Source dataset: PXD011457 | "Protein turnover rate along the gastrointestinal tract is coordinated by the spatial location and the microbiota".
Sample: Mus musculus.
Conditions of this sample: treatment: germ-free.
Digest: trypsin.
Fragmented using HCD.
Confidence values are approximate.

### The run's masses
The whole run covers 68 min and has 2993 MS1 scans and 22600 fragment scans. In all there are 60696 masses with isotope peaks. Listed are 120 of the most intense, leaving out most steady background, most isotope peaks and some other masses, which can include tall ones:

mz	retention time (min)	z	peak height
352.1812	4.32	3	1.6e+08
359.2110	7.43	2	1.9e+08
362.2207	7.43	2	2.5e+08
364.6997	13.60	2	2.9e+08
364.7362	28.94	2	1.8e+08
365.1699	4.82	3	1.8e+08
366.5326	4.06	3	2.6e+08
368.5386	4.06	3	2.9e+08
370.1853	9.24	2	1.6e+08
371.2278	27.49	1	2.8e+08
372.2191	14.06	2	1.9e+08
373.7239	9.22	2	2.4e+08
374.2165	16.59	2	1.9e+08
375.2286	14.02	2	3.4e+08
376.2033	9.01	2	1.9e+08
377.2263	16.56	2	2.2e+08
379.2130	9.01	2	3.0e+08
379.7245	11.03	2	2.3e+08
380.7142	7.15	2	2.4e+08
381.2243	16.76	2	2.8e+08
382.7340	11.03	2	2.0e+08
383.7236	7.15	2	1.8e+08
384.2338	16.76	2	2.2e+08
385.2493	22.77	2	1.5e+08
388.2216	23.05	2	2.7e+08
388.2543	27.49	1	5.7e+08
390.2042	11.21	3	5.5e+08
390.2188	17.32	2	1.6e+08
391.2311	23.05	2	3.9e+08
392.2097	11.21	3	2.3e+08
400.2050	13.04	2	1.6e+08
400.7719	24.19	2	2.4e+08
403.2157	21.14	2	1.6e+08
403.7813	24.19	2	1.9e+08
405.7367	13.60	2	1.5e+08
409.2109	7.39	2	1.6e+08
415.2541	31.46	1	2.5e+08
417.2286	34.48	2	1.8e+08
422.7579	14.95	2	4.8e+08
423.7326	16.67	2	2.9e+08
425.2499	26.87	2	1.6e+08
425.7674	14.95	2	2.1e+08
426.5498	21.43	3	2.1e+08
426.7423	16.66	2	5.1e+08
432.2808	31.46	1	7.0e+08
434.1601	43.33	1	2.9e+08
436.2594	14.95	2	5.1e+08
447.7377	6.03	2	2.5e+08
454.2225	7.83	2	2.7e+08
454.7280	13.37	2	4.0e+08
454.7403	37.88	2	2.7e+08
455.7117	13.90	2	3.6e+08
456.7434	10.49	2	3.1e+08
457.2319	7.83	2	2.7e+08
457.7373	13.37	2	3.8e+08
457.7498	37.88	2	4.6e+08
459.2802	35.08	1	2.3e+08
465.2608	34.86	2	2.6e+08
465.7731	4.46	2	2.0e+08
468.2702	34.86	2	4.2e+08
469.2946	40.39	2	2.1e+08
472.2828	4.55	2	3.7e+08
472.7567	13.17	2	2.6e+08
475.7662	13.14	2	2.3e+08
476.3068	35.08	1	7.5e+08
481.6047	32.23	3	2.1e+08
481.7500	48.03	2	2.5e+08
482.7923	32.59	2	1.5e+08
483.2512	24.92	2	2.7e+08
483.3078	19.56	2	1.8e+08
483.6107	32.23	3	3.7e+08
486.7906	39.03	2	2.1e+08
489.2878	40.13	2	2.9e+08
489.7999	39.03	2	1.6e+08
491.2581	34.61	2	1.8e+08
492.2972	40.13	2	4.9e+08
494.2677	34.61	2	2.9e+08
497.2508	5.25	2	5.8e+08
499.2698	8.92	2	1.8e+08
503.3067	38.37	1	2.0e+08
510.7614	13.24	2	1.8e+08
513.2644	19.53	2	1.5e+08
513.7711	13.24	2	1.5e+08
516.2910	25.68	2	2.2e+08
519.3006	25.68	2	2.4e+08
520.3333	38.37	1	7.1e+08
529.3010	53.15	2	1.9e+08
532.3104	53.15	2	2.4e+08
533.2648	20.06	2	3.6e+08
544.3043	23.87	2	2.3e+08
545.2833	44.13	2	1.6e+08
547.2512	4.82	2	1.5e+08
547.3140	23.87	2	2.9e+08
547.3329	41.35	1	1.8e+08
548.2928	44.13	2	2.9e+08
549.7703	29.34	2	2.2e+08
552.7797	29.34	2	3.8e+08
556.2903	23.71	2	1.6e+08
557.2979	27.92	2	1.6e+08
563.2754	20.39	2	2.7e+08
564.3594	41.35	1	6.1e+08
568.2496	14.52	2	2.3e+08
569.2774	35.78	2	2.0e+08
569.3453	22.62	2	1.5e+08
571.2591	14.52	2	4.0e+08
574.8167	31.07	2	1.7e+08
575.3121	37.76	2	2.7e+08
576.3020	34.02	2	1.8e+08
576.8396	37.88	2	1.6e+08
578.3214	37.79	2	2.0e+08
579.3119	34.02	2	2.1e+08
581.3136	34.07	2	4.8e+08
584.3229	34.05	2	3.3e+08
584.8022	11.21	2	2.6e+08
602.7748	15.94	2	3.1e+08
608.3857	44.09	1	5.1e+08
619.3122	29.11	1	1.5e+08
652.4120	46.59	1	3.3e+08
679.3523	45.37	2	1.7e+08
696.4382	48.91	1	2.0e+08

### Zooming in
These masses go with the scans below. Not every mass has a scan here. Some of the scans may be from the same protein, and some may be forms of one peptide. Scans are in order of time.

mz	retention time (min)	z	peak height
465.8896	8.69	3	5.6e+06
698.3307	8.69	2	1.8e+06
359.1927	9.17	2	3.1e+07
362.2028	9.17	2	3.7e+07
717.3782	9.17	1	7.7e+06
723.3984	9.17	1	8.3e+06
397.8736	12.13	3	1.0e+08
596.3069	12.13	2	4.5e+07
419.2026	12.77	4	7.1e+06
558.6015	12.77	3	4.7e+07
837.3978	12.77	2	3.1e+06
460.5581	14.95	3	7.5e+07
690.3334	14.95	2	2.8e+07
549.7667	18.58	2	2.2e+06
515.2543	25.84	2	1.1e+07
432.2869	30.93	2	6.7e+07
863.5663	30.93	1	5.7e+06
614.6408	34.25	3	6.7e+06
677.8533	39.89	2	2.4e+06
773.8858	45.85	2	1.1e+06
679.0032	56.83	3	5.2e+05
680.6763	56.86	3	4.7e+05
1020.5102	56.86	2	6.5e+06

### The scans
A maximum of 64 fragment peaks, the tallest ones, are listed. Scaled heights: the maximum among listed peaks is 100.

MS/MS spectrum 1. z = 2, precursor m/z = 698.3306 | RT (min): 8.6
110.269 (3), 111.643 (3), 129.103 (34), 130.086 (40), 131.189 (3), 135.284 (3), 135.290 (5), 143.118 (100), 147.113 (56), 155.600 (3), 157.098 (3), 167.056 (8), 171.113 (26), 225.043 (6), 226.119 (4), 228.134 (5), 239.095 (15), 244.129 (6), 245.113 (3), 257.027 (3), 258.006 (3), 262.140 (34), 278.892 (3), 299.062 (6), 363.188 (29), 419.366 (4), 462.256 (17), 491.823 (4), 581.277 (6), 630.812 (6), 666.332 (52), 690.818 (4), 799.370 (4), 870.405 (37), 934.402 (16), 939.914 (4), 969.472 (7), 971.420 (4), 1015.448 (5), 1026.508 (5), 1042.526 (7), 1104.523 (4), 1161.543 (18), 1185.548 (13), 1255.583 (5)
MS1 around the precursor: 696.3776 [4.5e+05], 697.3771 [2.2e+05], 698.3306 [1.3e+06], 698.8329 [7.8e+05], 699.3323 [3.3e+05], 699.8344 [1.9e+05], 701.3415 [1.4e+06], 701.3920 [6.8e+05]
Annotation: 147.113 is y1, 262.140 is y2, 363.188 is y3, 462.256 is y4, 171.113 is b2, 228.134 is b3, 934.402 is b9, 129.103 is y1-18, 130.086 is y1-17, 244.129 is y2-18, 245.113 is y2-17, 1104.523 is y10-64, 1161.543 is y11-64, 870.405 is b9-64, 969.472 is b10-64, 1185.548 is b12-64, 143.118 is a2, 666.332 is precursor-64(2+), 157.098 is int VG
Candidate: AVGSNSRM[+15.9949]DVTDK
Conf.: confident, 99%

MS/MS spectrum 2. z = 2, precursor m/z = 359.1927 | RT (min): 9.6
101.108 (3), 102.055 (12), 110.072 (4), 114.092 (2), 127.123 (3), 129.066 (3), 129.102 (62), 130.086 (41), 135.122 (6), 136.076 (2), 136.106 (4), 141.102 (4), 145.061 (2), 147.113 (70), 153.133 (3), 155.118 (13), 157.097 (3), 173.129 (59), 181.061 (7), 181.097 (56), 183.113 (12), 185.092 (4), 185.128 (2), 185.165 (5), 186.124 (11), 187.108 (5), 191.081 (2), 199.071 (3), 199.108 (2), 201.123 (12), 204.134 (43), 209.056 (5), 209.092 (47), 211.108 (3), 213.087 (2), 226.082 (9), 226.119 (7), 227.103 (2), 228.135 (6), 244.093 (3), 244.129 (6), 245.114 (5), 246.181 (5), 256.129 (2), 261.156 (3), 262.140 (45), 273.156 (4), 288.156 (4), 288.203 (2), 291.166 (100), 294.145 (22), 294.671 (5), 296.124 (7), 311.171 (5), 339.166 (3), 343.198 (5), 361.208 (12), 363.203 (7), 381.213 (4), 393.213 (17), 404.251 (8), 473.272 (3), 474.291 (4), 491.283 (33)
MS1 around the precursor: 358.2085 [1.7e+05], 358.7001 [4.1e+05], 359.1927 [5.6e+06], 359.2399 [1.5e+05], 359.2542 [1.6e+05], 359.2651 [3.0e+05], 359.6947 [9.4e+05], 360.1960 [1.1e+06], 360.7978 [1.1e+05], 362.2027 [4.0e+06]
Annotation: 147.113 is y1, 204.134 is y2, 291.166 is y3, 404.251 is y4, 491.283 is y5, 294.671 is y6(2+), 227.103 is b2, 129.102 is y1-18, 130.086 is y1-17, 186.124 is y2-18, 187.108 is y2-17, 273.156 is y3-18, 473.272 is y5-18, 209.092 is b2-18, 296.124 is b3-18, 102.055 is a1, 199.108 is a2, 145.061 is int SG, 157.097 is int PS-28, 173.129 is int SI-28, 183.113 is int SI-18, 185.092 is int PS, 201.123 is int SI, 288.156 is int SIS, 101.108 is immonium K
Candidate: EPSISGK
Conf.: confident, 99%

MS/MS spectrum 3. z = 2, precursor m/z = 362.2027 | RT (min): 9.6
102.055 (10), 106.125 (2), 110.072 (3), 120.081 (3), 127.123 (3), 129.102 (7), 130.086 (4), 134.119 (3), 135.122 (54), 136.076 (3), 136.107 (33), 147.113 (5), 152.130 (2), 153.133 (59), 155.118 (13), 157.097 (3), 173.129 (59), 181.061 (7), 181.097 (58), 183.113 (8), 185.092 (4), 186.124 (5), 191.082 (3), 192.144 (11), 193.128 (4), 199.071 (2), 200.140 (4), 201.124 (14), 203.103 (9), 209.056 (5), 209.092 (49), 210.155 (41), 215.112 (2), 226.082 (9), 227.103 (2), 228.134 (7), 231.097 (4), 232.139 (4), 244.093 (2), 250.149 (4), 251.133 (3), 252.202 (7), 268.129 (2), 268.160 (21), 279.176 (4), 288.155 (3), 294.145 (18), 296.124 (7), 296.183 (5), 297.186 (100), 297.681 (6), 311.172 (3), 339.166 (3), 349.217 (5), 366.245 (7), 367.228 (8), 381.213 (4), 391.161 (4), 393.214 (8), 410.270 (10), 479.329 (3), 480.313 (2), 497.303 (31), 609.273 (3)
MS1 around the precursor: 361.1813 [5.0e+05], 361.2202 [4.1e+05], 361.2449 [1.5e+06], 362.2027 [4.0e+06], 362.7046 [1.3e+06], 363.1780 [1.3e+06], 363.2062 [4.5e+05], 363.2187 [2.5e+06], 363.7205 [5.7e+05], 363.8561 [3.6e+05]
Relative to scan 2, this peptide measures about 6.02 Da heavier. Recurring here: scan 2's b2. Moved by the same mass: that scan's y1 to 153.133, y2 to 210.155, y3 to 297.186, y4 to 410.270, y5 to 497.303.
Annotation: 153.133 is y1, 210.155 is y2, 297.186 is y3, 410.270 is y4, 497.303 is y5, 297.681 is y6(2+), 227.103 is b2, 135.122 is y1-18, 136.107 is y1-17, 192.144 is y2-18, 193.128 is y2-17, 279.176 is y3-18, 209.092 is b2-18, 296.124 is b3-18, 102.055 is a1, 157.097 is int PS-28, 173.129 is int SI-28, 183.113 is int SI-18, 185.092 is int PS, 201.124 is int SI, 288.155 is int SIS
Candidate: EPSISGK[+6.0201]
Conf.: confident, 99%

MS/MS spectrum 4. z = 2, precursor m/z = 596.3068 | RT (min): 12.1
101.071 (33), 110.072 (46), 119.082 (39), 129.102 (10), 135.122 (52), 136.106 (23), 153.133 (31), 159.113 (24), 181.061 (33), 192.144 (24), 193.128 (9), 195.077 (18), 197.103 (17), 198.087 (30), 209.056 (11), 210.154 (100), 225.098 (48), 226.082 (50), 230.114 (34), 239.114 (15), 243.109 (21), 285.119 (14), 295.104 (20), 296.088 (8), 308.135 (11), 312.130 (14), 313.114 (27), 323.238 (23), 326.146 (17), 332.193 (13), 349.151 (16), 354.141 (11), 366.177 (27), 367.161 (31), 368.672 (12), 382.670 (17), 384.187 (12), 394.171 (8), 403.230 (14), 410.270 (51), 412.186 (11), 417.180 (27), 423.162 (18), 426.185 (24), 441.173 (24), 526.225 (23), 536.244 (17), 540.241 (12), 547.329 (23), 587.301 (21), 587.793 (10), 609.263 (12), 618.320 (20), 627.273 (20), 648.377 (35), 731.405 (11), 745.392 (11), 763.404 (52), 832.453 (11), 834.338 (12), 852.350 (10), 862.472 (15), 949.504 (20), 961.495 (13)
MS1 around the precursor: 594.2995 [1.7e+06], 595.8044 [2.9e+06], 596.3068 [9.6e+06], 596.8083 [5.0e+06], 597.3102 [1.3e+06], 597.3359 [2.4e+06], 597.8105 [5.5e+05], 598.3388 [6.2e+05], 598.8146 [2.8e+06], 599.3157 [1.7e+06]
Annotation: 153.133 is y1, 210.154 is y2, 323.238 is y3, 410.270 is y4, 547.329 is y5, 648.377 is y6, 763.404 is y7, 862.472 is y8, 949.504 is y9, 243.109 is b2, 135.122 is y1-18, 136.106 is y1-17, 192.144 is y2-18, 193.128 is y2-17, 745.392 is y7-18, 225.098 is b2-18, 226.082 is b2-17, 312.130 is b3-18, 313.114 is b3-17, 412.186 is b4-17, 526.225 is b5-18, 627.273 is b6-18, 382.670 is b7-18(2+), 852.350 is b8-17, 426.185 is b8-18(2+), 101.071 is a1, 587.301 is precursor-18(2+), 587.793 is precursor-17(2+), 239.114 is int TH, 308.135 is int THS-18, 326.146 is int THS, 354.141 is int DTH, 441.173 is int DTHS, 110.072 is immonium H
Candidate: QNSVDTHSIGK[+6.0201]
Conf.: confident, 99%

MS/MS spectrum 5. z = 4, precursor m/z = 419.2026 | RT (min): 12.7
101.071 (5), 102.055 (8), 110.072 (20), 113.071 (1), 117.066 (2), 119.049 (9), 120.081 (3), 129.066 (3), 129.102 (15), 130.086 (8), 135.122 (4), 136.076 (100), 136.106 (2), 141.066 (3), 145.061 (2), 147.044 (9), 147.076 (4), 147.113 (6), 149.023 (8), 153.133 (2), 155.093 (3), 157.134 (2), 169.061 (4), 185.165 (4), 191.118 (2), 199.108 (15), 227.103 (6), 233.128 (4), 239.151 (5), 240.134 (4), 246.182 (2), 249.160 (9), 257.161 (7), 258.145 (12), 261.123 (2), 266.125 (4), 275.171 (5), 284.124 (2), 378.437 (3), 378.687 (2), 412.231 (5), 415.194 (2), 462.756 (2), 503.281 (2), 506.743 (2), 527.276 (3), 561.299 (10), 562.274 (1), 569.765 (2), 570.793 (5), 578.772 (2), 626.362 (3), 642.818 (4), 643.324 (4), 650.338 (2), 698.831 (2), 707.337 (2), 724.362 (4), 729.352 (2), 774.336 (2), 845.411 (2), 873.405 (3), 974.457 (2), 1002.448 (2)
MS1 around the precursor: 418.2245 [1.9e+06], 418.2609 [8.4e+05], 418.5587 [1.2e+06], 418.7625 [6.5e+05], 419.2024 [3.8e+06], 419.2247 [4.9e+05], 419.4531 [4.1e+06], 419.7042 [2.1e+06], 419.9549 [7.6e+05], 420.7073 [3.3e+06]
Annotation: 147.113 is y1, 275.171 is y2, 412.231 is y3, 462.756 is y7(2+), 527.276 is y8(2+), 570.793 is y9(2+), 642.818 is y11(2+), 707.337 is y12(2+), 378.437 is y13(4+), 261.123 is b2, 129.102 is y1-18, 130.086 is y1-17, 257.161 is y2-18, 258.145 is y2-17, 562.274 is y9-17(2+), 698.831 is y12-17(2+), 233.128 is a2, 117.066 is int GS-28, 145.061 is int GS, 199.108 is int PE-28, 227.103 is int PE, 266.125 is int HQ, 284.124 is int PEG, 415.194 is int EER, 101.071 is immonium Q, 102.055 is immonium E, 110.072 is immonium H, 136.076 is immonium Y, 378.687 is y13(4+)+i, 643.324 is y11(2+)+i
Candidate: YPEGSSEERQVHQK
Conf.: confident, 99%

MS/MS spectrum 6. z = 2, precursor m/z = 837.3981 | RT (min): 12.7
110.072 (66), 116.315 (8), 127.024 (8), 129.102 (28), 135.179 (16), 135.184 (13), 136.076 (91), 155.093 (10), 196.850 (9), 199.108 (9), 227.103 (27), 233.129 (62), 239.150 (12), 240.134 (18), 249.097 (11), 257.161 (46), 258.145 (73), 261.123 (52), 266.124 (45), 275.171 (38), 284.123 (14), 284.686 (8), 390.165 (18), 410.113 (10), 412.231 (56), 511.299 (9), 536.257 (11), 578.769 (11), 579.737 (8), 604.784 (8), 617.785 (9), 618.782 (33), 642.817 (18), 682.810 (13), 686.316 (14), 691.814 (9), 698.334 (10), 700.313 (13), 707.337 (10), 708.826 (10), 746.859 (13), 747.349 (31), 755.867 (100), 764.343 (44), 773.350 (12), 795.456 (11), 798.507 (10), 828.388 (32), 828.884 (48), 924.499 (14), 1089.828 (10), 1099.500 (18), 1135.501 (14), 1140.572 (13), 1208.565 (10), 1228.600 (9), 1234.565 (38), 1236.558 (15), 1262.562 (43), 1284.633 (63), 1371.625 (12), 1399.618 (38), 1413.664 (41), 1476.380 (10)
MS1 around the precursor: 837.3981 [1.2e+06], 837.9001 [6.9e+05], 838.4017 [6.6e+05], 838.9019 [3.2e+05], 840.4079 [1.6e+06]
Same neutral mass as scan 5, at another charge and at about the same time. The peaks in common include scan 5's b2, y2, y3, y11(2+) and y12(2+).
Annotation: 275.171 is y2, 412.231 is y3, 511.299 is y4, 795.456 is y6, 924.499 is y7, 1140.572 is y9, 1284.633 is y11, 642.817 is y11(2+), 1413.664 is y12, 707.337 is y12(2+), 755.867 is y13(2+), 261.123 is b2, 390.165 is b3, 1262.562 is b11, 1399.618 is b12, 700.313 is b12(2+), 764.343 is b13(2+), 129.102 is y1-18, 257.161 is y2-18, 258.145 is y2-17, 698.334 is y12-18(2+), 746.859 is y13-18(2+), 747.349 is y13-17(2+), 233.129 is a2, 1234.565 is a11, 1371.625 is a12, 828.388 is precursor-18(2+), 828.884 is precursor-17(2+), 199.108 is int PE-28, 227.103 is int PE, 266.124 is int HQ, 284.123 is int PEG, 110.072 is immonium H, 136.076 is immonium Y
Candidate: YPEGSSEERQVHQK
Conf.: confident, 99%

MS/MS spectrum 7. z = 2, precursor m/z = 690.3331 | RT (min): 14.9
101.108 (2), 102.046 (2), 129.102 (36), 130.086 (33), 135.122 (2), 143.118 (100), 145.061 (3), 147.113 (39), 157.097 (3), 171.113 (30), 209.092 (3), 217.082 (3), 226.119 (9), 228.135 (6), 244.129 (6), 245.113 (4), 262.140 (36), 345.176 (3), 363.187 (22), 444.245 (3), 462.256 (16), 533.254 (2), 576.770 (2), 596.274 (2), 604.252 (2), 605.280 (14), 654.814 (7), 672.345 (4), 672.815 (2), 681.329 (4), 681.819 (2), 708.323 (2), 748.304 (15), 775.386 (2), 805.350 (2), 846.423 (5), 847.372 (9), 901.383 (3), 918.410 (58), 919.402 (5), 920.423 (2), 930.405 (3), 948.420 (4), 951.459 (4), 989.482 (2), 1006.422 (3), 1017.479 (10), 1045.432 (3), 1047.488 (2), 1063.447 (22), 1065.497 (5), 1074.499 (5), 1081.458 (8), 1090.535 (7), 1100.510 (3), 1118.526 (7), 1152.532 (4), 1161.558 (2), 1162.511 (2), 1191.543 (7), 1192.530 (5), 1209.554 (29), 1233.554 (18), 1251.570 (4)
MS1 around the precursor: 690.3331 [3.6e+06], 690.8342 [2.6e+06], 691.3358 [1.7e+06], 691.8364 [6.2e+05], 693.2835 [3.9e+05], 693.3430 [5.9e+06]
Compared with scan 1, the neutral mass is about 16.00 Da lighter. Recurring here: scan 1's b2, b3, y1, y2, y3 and y4. Moved by the same mass: scan 1's b9 to 918.410.
Annotation: 147.113 is y1, 262.140 is y2, 363.187 is y3, 462.256 is y4, 708.323 is y6, 951.459 is y8, 1065.497 is y9, 533.254 is y9(2+), 1152.532 is y10, 576.770 is y10(2+), 1209.554 is y11, 605.280 is y11(2+), 654.814 is y12(2+), 171.113 is b2, 228.135 is b3, 672.345 is b7, 918.410 is b9, 1017.479 is b10, 1118.526 is b11, 1233.554 is b12, 129.102 is y1-18, 130.086 is y1-17, 244.129 is y2-18, 245.113 is y2-17, 345.176 is y3-18, 444.245 is y4-18, 1047.488 is y9-18, 1191.543 is y11-18, 1192.530 is y11-17, 596.274 is y11-18(2+), 901.383 is b9-17, 1100.510 is b11-18, 143.118 is a2, 989.482 is a10, 1090.535 is a11, 681.329 is precursor-18(2+), 681.819 is precursor-17(2+), 145.061 is int GS, 157.097 is int VG, 217.082 is int TD, 101.108 is immonium K
Candidate: AVGSNSRMDVTDK
Conf.: confident, 99%

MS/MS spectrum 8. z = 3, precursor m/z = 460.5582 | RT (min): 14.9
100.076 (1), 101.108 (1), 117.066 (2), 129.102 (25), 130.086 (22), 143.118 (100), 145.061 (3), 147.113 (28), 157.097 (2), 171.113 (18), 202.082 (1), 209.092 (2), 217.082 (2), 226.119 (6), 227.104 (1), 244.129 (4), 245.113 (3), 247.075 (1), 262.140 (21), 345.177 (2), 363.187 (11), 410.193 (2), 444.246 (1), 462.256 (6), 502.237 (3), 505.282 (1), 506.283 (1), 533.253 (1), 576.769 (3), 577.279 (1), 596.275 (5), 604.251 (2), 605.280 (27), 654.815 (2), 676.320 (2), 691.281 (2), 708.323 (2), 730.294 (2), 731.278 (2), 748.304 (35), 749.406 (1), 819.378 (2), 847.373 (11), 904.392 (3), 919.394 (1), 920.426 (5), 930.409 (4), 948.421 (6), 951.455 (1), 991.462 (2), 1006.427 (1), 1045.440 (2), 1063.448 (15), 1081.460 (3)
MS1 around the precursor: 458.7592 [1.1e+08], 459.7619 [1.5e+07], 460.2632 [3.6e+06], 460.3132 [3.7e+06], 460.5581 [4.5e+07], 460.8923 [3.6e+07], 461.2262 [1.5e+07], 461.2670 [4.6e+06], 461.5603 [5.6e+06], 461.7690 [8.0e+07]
The same neutral mass as scan 7, at another charge and at about the same time. Shared peaks include that scan's y3, y4, y6, y8, y9(2+), y10(2+), y11(2+) and y12(2+).
Annotation: 147.113 is y1, 262.140 is y2, 363.187 is y3, 462.256 is y4, 577.279 is y5, 708.323 is y6, 951.455 is y8, 533.253 is y9(2+), 576.769 is y10(2+), 605.280 is y11(2+), 654.815 is y12(2+), 171.113 is b2, 129.102 is y1-18, 130.086 is y1-17, 244.129 is y2-18, 245.113 is y2-17, 345.177 is y3-18, 444.246 is y4-18, 596.275 is y11-18(2+), 143.118 is a2, 117.066 is int GS-28, 145.061 is int GS, 157.097 is int VG, 202.082 is int SN, 217.082 is int TD, 247.075 is int MD, 101.108 is immonium K
Candidate: AVGSNSRMDVTDK
Conf.: confident, 99%

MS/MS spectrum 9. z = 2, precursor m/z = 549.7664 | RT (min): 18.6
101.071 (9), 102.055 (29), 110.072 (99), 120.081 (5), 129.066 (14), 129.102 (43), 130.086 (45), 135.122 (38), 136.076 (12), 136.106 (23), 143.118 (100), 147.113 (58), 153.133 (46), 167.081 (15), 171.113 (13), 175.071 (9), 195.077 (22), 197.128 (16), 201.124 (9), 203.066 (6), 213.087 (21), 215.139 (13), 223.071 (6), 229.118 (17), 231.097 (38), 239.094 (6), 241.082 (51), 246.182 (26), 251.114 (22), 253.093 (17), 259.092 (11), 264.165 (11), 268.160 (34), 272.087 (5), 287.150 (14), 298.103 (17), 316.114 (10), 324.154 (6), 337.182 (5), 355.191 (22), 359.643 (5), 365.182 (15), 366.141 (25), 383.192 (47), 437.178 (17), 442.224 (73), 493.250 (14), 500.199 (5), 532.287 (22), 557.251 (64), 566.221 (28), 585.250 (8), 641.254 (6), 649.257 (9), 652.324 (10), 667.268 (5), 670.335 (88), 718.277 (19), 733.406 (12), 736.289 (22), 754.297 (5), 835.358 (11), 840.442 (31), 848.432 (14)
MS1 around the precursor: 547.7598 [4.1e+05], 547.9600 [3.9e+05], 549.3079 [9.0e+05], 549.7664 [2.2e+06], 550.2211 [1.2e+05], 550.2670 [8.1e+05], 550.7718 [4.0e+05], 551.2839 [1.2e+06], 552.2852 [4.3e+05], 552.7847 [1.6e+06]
Annotation: 153.133 is y1, 268.160 is y2, 355.191 is y3, 442.224 is y4, 557.251 is y5, 670.335 is y6, 840.442 is y8, 259.092 is b2, 316.114 is b3, 135.122 is y1-18, 136.106 is y1-17, 337.182 is y3-18, 652.324 is y6-18, 241.082 is b2-18, 298.103 is b3-18, 102.055 is a1, 231.097 is a2
Candidate: EEGIIDSSDK[+6.0201]
Conf.: confident, 99%

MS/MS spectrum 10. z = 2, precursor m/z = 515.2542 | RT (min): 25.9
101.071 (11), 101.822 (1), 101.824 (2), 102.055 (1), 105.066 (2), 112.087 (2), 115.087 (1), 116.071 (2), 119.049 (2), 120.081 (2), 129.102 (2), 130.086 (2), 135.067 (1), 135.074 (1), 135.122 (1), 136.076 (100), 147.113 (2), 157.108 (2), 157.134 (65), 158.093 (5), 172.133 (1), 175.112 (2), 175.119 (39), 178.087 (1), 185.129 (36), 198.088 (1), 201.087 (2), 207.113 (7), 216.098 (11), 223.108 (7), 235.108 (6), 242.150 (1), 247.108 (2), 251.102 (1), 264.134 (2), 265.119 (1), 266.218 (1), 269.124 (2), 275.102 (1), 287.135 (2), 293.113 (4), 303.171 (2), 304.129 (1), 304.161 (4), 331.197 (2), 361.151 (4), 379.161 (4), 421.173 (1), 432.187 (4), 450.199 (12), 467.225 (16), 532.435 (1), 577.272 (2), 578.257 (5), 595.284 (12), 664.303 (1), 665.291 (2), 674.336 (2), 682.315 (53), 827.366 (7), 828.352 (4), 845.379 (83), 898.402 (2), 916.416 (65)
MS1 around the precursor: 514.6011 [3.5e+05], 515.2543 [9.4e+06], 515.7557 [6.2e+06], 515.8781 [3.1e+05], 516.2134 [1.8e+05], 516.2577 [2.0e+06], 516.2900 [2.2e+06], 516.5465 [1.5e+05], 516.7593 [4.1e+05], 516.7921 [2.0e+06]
Annotation: 175.119 is y1, 304.161 is y2, 467.225 is y3, 595.284 is y4, 682.315 is y5, 845.379 is y6, 916.416 is y7, 185.129 is b2, 157.108 is y1-18, 158.093 is y1-17, 287.135 is y2-17, 450.199 is y3-17, 577.272 is y4-18, 578.257 is y4-17, 664.303 is y5-18, 665.291 is y5-17, 827.366 is y6-18, 828.352 is y6-17, 898.402 is y7-18, 157.134 is a2, 198.088 is int SQ-18, 207.113 is int AY-28, 216.098 is int SQ, 223.108 is int YS-28, 235.108 is int AY, 251.102 is int YS, 265.119 is int YE-28, 275.102 is int YE-18, 293.113 is int YE, 361.151 is int YSQ-18, 379.161 is int YSQ, 421.173 is int QYE, 101.071 is immonium Q, 102.055 is immonium E, 112.087 is immonium R-17, 136.076 is immonium Y
Candidate: IAYSQYER
Conf.: confident, 99%

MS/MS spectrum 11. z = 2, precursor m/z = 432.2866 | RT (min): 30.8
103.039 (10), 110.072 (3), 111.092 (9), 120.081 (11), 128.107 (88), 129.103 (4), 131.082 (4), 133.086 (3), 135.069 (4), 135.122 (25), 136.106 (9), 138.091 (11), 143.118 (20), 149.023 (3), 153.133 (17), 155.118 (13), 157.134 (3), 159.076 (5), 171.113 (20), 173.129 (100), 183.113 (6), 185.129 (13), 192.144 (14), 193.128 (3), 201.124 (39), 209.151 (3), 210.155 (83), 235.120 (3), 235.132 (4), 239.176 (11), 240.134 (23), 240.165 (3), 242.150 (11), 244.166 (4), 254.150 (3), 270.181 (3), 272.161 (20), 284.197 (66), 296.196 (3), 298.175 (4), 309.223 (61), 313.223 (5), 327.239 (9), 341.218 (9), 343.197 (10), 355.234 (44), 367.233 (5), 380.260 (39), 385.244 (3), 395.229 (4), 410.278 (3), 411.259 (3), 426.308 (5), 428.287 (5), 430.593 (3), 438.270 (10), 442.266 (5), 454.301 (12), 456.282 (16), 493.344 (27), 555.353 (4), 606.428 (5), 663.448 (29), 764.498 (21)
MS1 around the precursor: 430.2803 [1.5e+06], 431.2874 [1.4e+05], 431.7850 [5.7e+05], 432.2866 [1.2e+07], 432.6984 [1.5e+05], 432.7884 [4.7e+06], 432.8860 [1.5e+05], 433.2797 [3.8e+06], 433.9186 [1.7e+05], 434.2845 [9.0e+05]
Annotation: 153.133 is y1, 210.155 is y2, 309.223 is y3, 380.260 is y4, 493.344 is y5, 606.428 is y6, 663.448 is y7, 764.498 is y8, 201.124 is b2, 555.353 is b6, 135.122 is y1-18, 136.106 is y1-17, 192.144 is y2-18, 193.128 is y2-17, 183.113 is b2-18, 240.134 is b3-18, 173.129 is a2, 131.082 is int TG-28, 143.118 is int GI-28, 157.134 is int LA-28, 159.076 is int TG, 171.113 is int GI, 185.129 is int LA, 254.150 is int TGI-18, 272.161 is int TGI, 284.197 is int GIL, 341.218 is int LAVG, 355.234 is int GILA, 385.244 is int TGIL
Candidate: VTGILAVGK[+6.0201]
Conf.: confident, 99%

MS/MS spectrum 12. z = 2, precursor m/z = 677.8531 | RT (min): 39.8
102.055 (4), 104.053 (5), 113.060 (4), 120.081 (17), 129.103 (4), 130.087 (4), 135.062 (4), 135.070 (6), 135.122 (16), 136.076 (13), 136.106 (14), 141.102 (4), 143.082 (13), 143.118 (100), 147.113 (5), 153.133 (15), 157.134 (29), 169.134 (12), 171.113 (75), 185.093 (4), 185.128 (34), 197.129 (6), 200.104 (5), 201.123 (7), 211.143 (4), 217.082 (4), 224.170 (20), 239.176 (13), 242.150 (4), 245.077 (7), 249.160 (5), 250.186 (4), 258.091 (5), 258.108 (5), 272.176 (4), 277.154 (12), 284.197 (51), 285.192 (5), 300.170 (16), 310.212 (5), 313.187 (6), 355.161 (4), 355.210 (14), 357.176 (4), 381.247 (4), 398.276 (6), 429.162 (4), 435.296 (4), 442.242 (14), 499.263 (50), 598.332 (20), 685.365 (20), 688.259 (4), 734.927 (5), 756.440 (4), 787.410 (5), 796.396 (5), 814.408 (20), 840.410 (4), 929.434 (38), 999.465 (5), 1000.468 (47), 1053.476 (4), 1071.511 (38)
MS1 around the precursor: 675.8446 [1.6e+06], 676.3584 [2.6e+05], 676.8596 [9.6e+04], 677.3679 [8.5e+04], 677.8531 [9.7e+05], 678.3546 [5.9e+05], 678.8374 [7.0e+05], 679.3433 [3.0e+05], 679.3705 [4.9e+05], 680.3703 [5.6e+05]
Annotation: 153.133 is y1, 224.170 is y2, 355.210 is y3, 442.242 is y4, 499.263 is y5, 598.332 is y6, 685.365 is y7, 814.408 is y8, 929.434 is y9, 1000.468 is y10, 1071.511 is y11, 171.113 is b2, 284.197 is b3, 135.122 is y1-18, 136.106 is y1-17, 796.396 is y8-18, 143.118 is a2, 143.082 is int AA, 157.134 is int LA-28, 185.128 is int LA, 217.082 is int ES, 245.077 is int DE, 258.108 is int AAD, 102.055 is immonium E, 104.053 is immonium M
Candidate: GILAADESVGSMAK[+6.0201]
Conf.: confident, 99%

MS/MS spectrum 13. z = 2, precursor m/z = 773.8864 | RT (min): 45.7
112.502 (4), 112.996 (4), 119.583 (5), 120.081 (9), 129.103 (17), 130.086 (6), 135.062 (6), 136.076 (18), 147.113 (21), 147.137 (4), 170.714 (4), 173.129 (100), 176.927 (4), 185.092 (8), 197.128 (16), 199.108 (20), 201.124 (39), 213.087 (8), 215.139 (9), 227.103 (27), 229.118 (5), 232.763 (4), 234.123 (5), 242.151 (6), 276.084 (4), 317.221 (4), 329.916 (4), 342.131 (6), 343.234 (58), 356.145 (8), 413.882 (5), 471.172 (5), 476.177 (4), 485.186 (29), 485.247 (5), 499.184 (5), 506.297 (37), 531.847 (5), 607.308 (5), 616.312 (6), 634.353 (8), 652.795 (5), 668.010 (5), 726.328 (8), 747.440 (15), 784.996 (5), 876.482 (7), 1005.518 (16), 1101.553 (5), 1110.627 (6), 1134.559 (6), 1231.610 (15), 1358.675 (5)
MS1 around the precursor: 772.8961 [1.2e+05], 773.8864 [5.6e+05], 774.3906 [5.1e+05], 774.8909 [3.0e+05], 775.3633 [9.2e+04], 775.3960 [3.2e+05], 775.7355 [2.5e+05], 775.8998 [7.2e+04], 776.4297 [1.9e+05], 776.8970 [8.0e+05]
Annotation: 147.113 is y1, 343.234 is y3, 506.297 is y4, 634.353 is y5, 747.440 is y6, 876.482 is y7, 1005.518 is y8, 1134.559 is y9, 1231.610 is y10, 616.312 is y10(2+), 201.124 is b2, 129.103 is y1-18, 130.086 is y1-17, 607.308 is y10-18(2+), 173.129 is a2, 185.092 is int DP-28, 197.128 is int PV, 199.108 is int PE-28, 213.087 is int DP, 227.103 is int PE, 229.118 is int LD, 242.151 is int IQ, 342.131 is int DPE, 356.145 is int PEE, 471.172 is int DPEE, 485.186 is int PEEE, 726.328 is int PEEEIQ, 136.076 is immonium Y
Candidate: SLDPEEEIQYPVK
Conf.: confident, 99%

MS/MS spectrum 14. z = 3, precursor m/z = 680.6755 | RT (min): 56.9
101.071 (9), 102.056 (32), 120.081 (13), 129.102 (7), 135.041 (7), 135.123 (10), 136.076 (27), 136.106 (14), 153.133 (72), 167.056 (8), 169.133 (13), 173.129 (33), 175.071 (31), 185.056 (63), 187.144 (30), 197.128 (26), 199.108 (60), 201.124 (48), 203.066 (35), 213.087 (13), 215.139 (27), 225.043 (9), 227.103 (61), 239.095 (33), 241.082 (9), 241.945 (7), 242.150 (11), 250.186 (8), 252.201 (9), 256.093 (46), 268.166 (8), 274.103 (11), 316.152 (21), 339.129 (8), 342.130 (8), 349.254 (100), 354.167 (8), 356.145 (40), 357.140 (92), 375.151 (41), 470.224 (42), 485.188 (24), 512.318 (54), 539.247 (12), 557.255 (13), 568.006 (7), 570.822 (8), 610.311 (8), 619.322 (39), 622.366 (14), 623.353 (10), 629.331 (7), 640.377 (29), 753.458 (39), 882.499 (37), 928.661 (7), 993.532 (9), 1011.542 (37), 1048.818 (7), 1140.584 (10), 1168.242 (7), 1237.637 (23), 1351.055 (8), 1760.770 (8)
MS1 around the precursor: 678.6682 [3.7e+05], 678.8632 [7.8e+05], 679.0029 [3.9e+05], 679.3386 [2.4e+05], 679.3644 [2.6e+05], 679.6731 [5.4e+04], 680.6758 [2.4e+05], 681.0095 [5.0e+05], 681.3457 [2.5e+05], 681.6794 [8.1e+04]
Annotation: 153.133 is y1, 252.201 is y2, 349.254 is y3, 512.318 is y4, 640.377 is y5, 753.458 is y6, 882.499 is y7, 1011.542 is y8, 1140.584 is y9, 1237.637 is y10, 619.322 is y10(2+), 203.066 is b2, 274.103 is b3, 375.151 is b4, 135.123 is y1-18, 136.106 is y1-17, 623.353 is y5-17, 993.532 is y8-18, 610.311 is y10-18(2+), 185.056 is b2-18, 256.093 is b3-18, 357.140 is b4-18, 470.224 is b5-18, 557.255 is b6-18, 175.071 is a2, 169.133 is int PV-28, 173.129 is int IS-28, 187.144 is int TI-28, 197.128 is int PV, 199.108 is int PE-28, 201.124 is int IS, 213.087 is int DP, 215.139 is int TI, 227.103 is int PE, 242.150 is int IQ, 316.152 is int SLD, 342.130 is int DPE, 356.145 is int PEE, 485.188 is int PEEE, 101.071 is immonium Q, 102.056 is immonium E, 136.076 is immonium Y
Candidate: DSATISLDPEEEIQYPVK[+6.0201]
Conf.: confident, 99%

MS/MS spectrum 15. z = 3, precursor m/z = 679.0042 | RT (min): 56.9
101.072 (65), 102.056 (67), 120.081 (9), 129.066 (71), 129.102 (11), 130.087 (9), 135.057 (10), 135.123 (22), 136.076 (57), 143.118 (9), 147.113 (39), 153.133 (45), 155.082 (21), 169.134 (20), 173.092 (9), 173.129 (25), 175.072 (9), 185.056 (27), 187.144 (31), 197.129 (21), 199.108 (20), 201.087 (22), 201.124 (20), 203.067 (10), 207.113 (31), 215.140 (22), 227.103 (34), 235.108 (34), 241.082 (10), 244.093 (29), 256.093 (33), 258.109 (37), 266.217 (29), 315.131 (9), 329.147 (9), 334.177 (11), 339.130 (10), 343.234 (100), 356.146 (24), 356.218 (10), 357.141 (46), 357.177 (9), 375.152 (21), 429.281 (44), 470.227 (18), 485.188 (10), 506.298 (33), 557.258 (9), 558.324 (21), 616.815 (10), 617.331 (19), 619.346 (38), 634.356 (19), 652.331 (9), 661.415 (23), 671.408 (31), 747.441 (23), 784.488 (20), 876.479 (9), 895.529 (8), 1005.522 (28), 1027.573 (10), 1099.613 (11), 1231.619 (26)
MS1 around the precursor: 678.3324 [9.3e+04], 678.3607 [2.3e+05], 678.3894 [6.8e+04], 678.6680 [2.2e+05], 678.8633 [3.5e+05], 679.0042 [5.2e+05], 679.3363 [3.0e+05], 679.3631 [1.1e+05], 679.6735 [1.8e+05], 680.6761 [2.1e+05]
Annotation: 147.113 is y1, 343.234 is y3, 506.298 is y4, 634.356 is y5, 747.441 is y6, 876.479 is y7, 1005.522 is y8, 1231.619 is y10, 203.067 is b2, 375.152 is b4, 129.102 is y1-18, 130.087 is y1-17, 617.331 is y5-17, 185.056 is b2-18, 256.093 is b3-18, 357.141 is b4-18, 470.227 is b5-18, 557.258 is b6-18, 175.072 is a2, 356.146 is int PEE, 485.188 is int PEEE, 101.072 is immonium Q, 102.056 is immonium E, 136.076 is immonium Y
Candidate: DSATISLDPEEEIQYPVK with an M+1 precursor
Conf.: confident, 99%

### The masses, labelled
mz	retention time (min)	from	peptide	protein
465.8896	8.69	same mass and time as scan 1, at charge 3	AVGSNSRM[+15.9949]DVTDK	Tgm3
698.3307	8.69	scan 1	AVGSNSRM[+15.9949]DVTDK	Tgm3
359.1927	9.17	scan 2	EPSISGK	Tgm3
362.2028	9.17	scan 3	EPSISGK[+6.0201]	Tgm3
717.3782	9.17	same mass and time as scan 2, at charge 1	EPSISGK	Tgm3
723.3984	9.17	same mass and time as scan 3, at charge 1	EPSISGK[+6.0201]	Tgm3
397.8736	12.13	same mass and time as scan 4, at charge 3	QNSVDTHSIGK[+6.0201]	Tgm3
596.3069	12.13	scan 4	QNSVDTHSIGK[+6.0201]	Tgm3
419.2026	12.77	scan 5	YPEGSSEERQVHQK	Tgm3
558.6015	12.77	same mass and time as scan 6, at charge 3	YPEGSSEERQVHQK	Tgm3
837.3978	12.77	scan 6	YPEGSSEERQVHQK	Tgm3
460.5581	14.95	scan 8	AVGSNSRMDVTDK	Tgm3
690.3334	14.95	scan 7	AVGSNSRMDVTDK	Tgm3
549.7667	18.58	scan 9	EEGIIDSSDK[+6.0201]	Eif5
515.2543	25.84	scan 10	IAYSQYER	Tgm3
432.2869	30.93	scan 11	VTGILAVGK[+6.0201]	Tgm3
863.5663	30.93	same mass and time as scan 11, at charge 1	VTGILAVGK[+6.0201]	Tgm3
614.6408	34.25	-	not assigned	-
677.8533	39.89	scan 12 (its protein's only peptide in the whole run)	GILAADESVGSMAK[+6.0201]	Aldoc (rests on one peptide)
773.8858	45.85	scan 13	SLDPEEEIQYPVK	Tgm3
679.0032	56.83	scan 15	DSATISLDPEEEIQYPVK with an M+1 precursor	Tgm3
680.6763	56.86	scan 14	DSATISLDPEEEIQYPVK[+6.0201]	Tgm3
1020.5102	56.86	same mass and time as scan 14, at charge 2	DSATISLDPEEEIQYPVK[+6.0201]	Tgm3

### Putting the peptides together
- Scans 1, 2, 3, 4, 5, 6, 7, 8, 10, 11, 13, 14 and 15: 8 peptides of Protein-glutamine gamma-glutamyltransferase E (Tgm3, Q08189). These scans cover residues 411-421, 427-439, 442-455, 480-486, 489-497 and 537-562 of its 693 residues.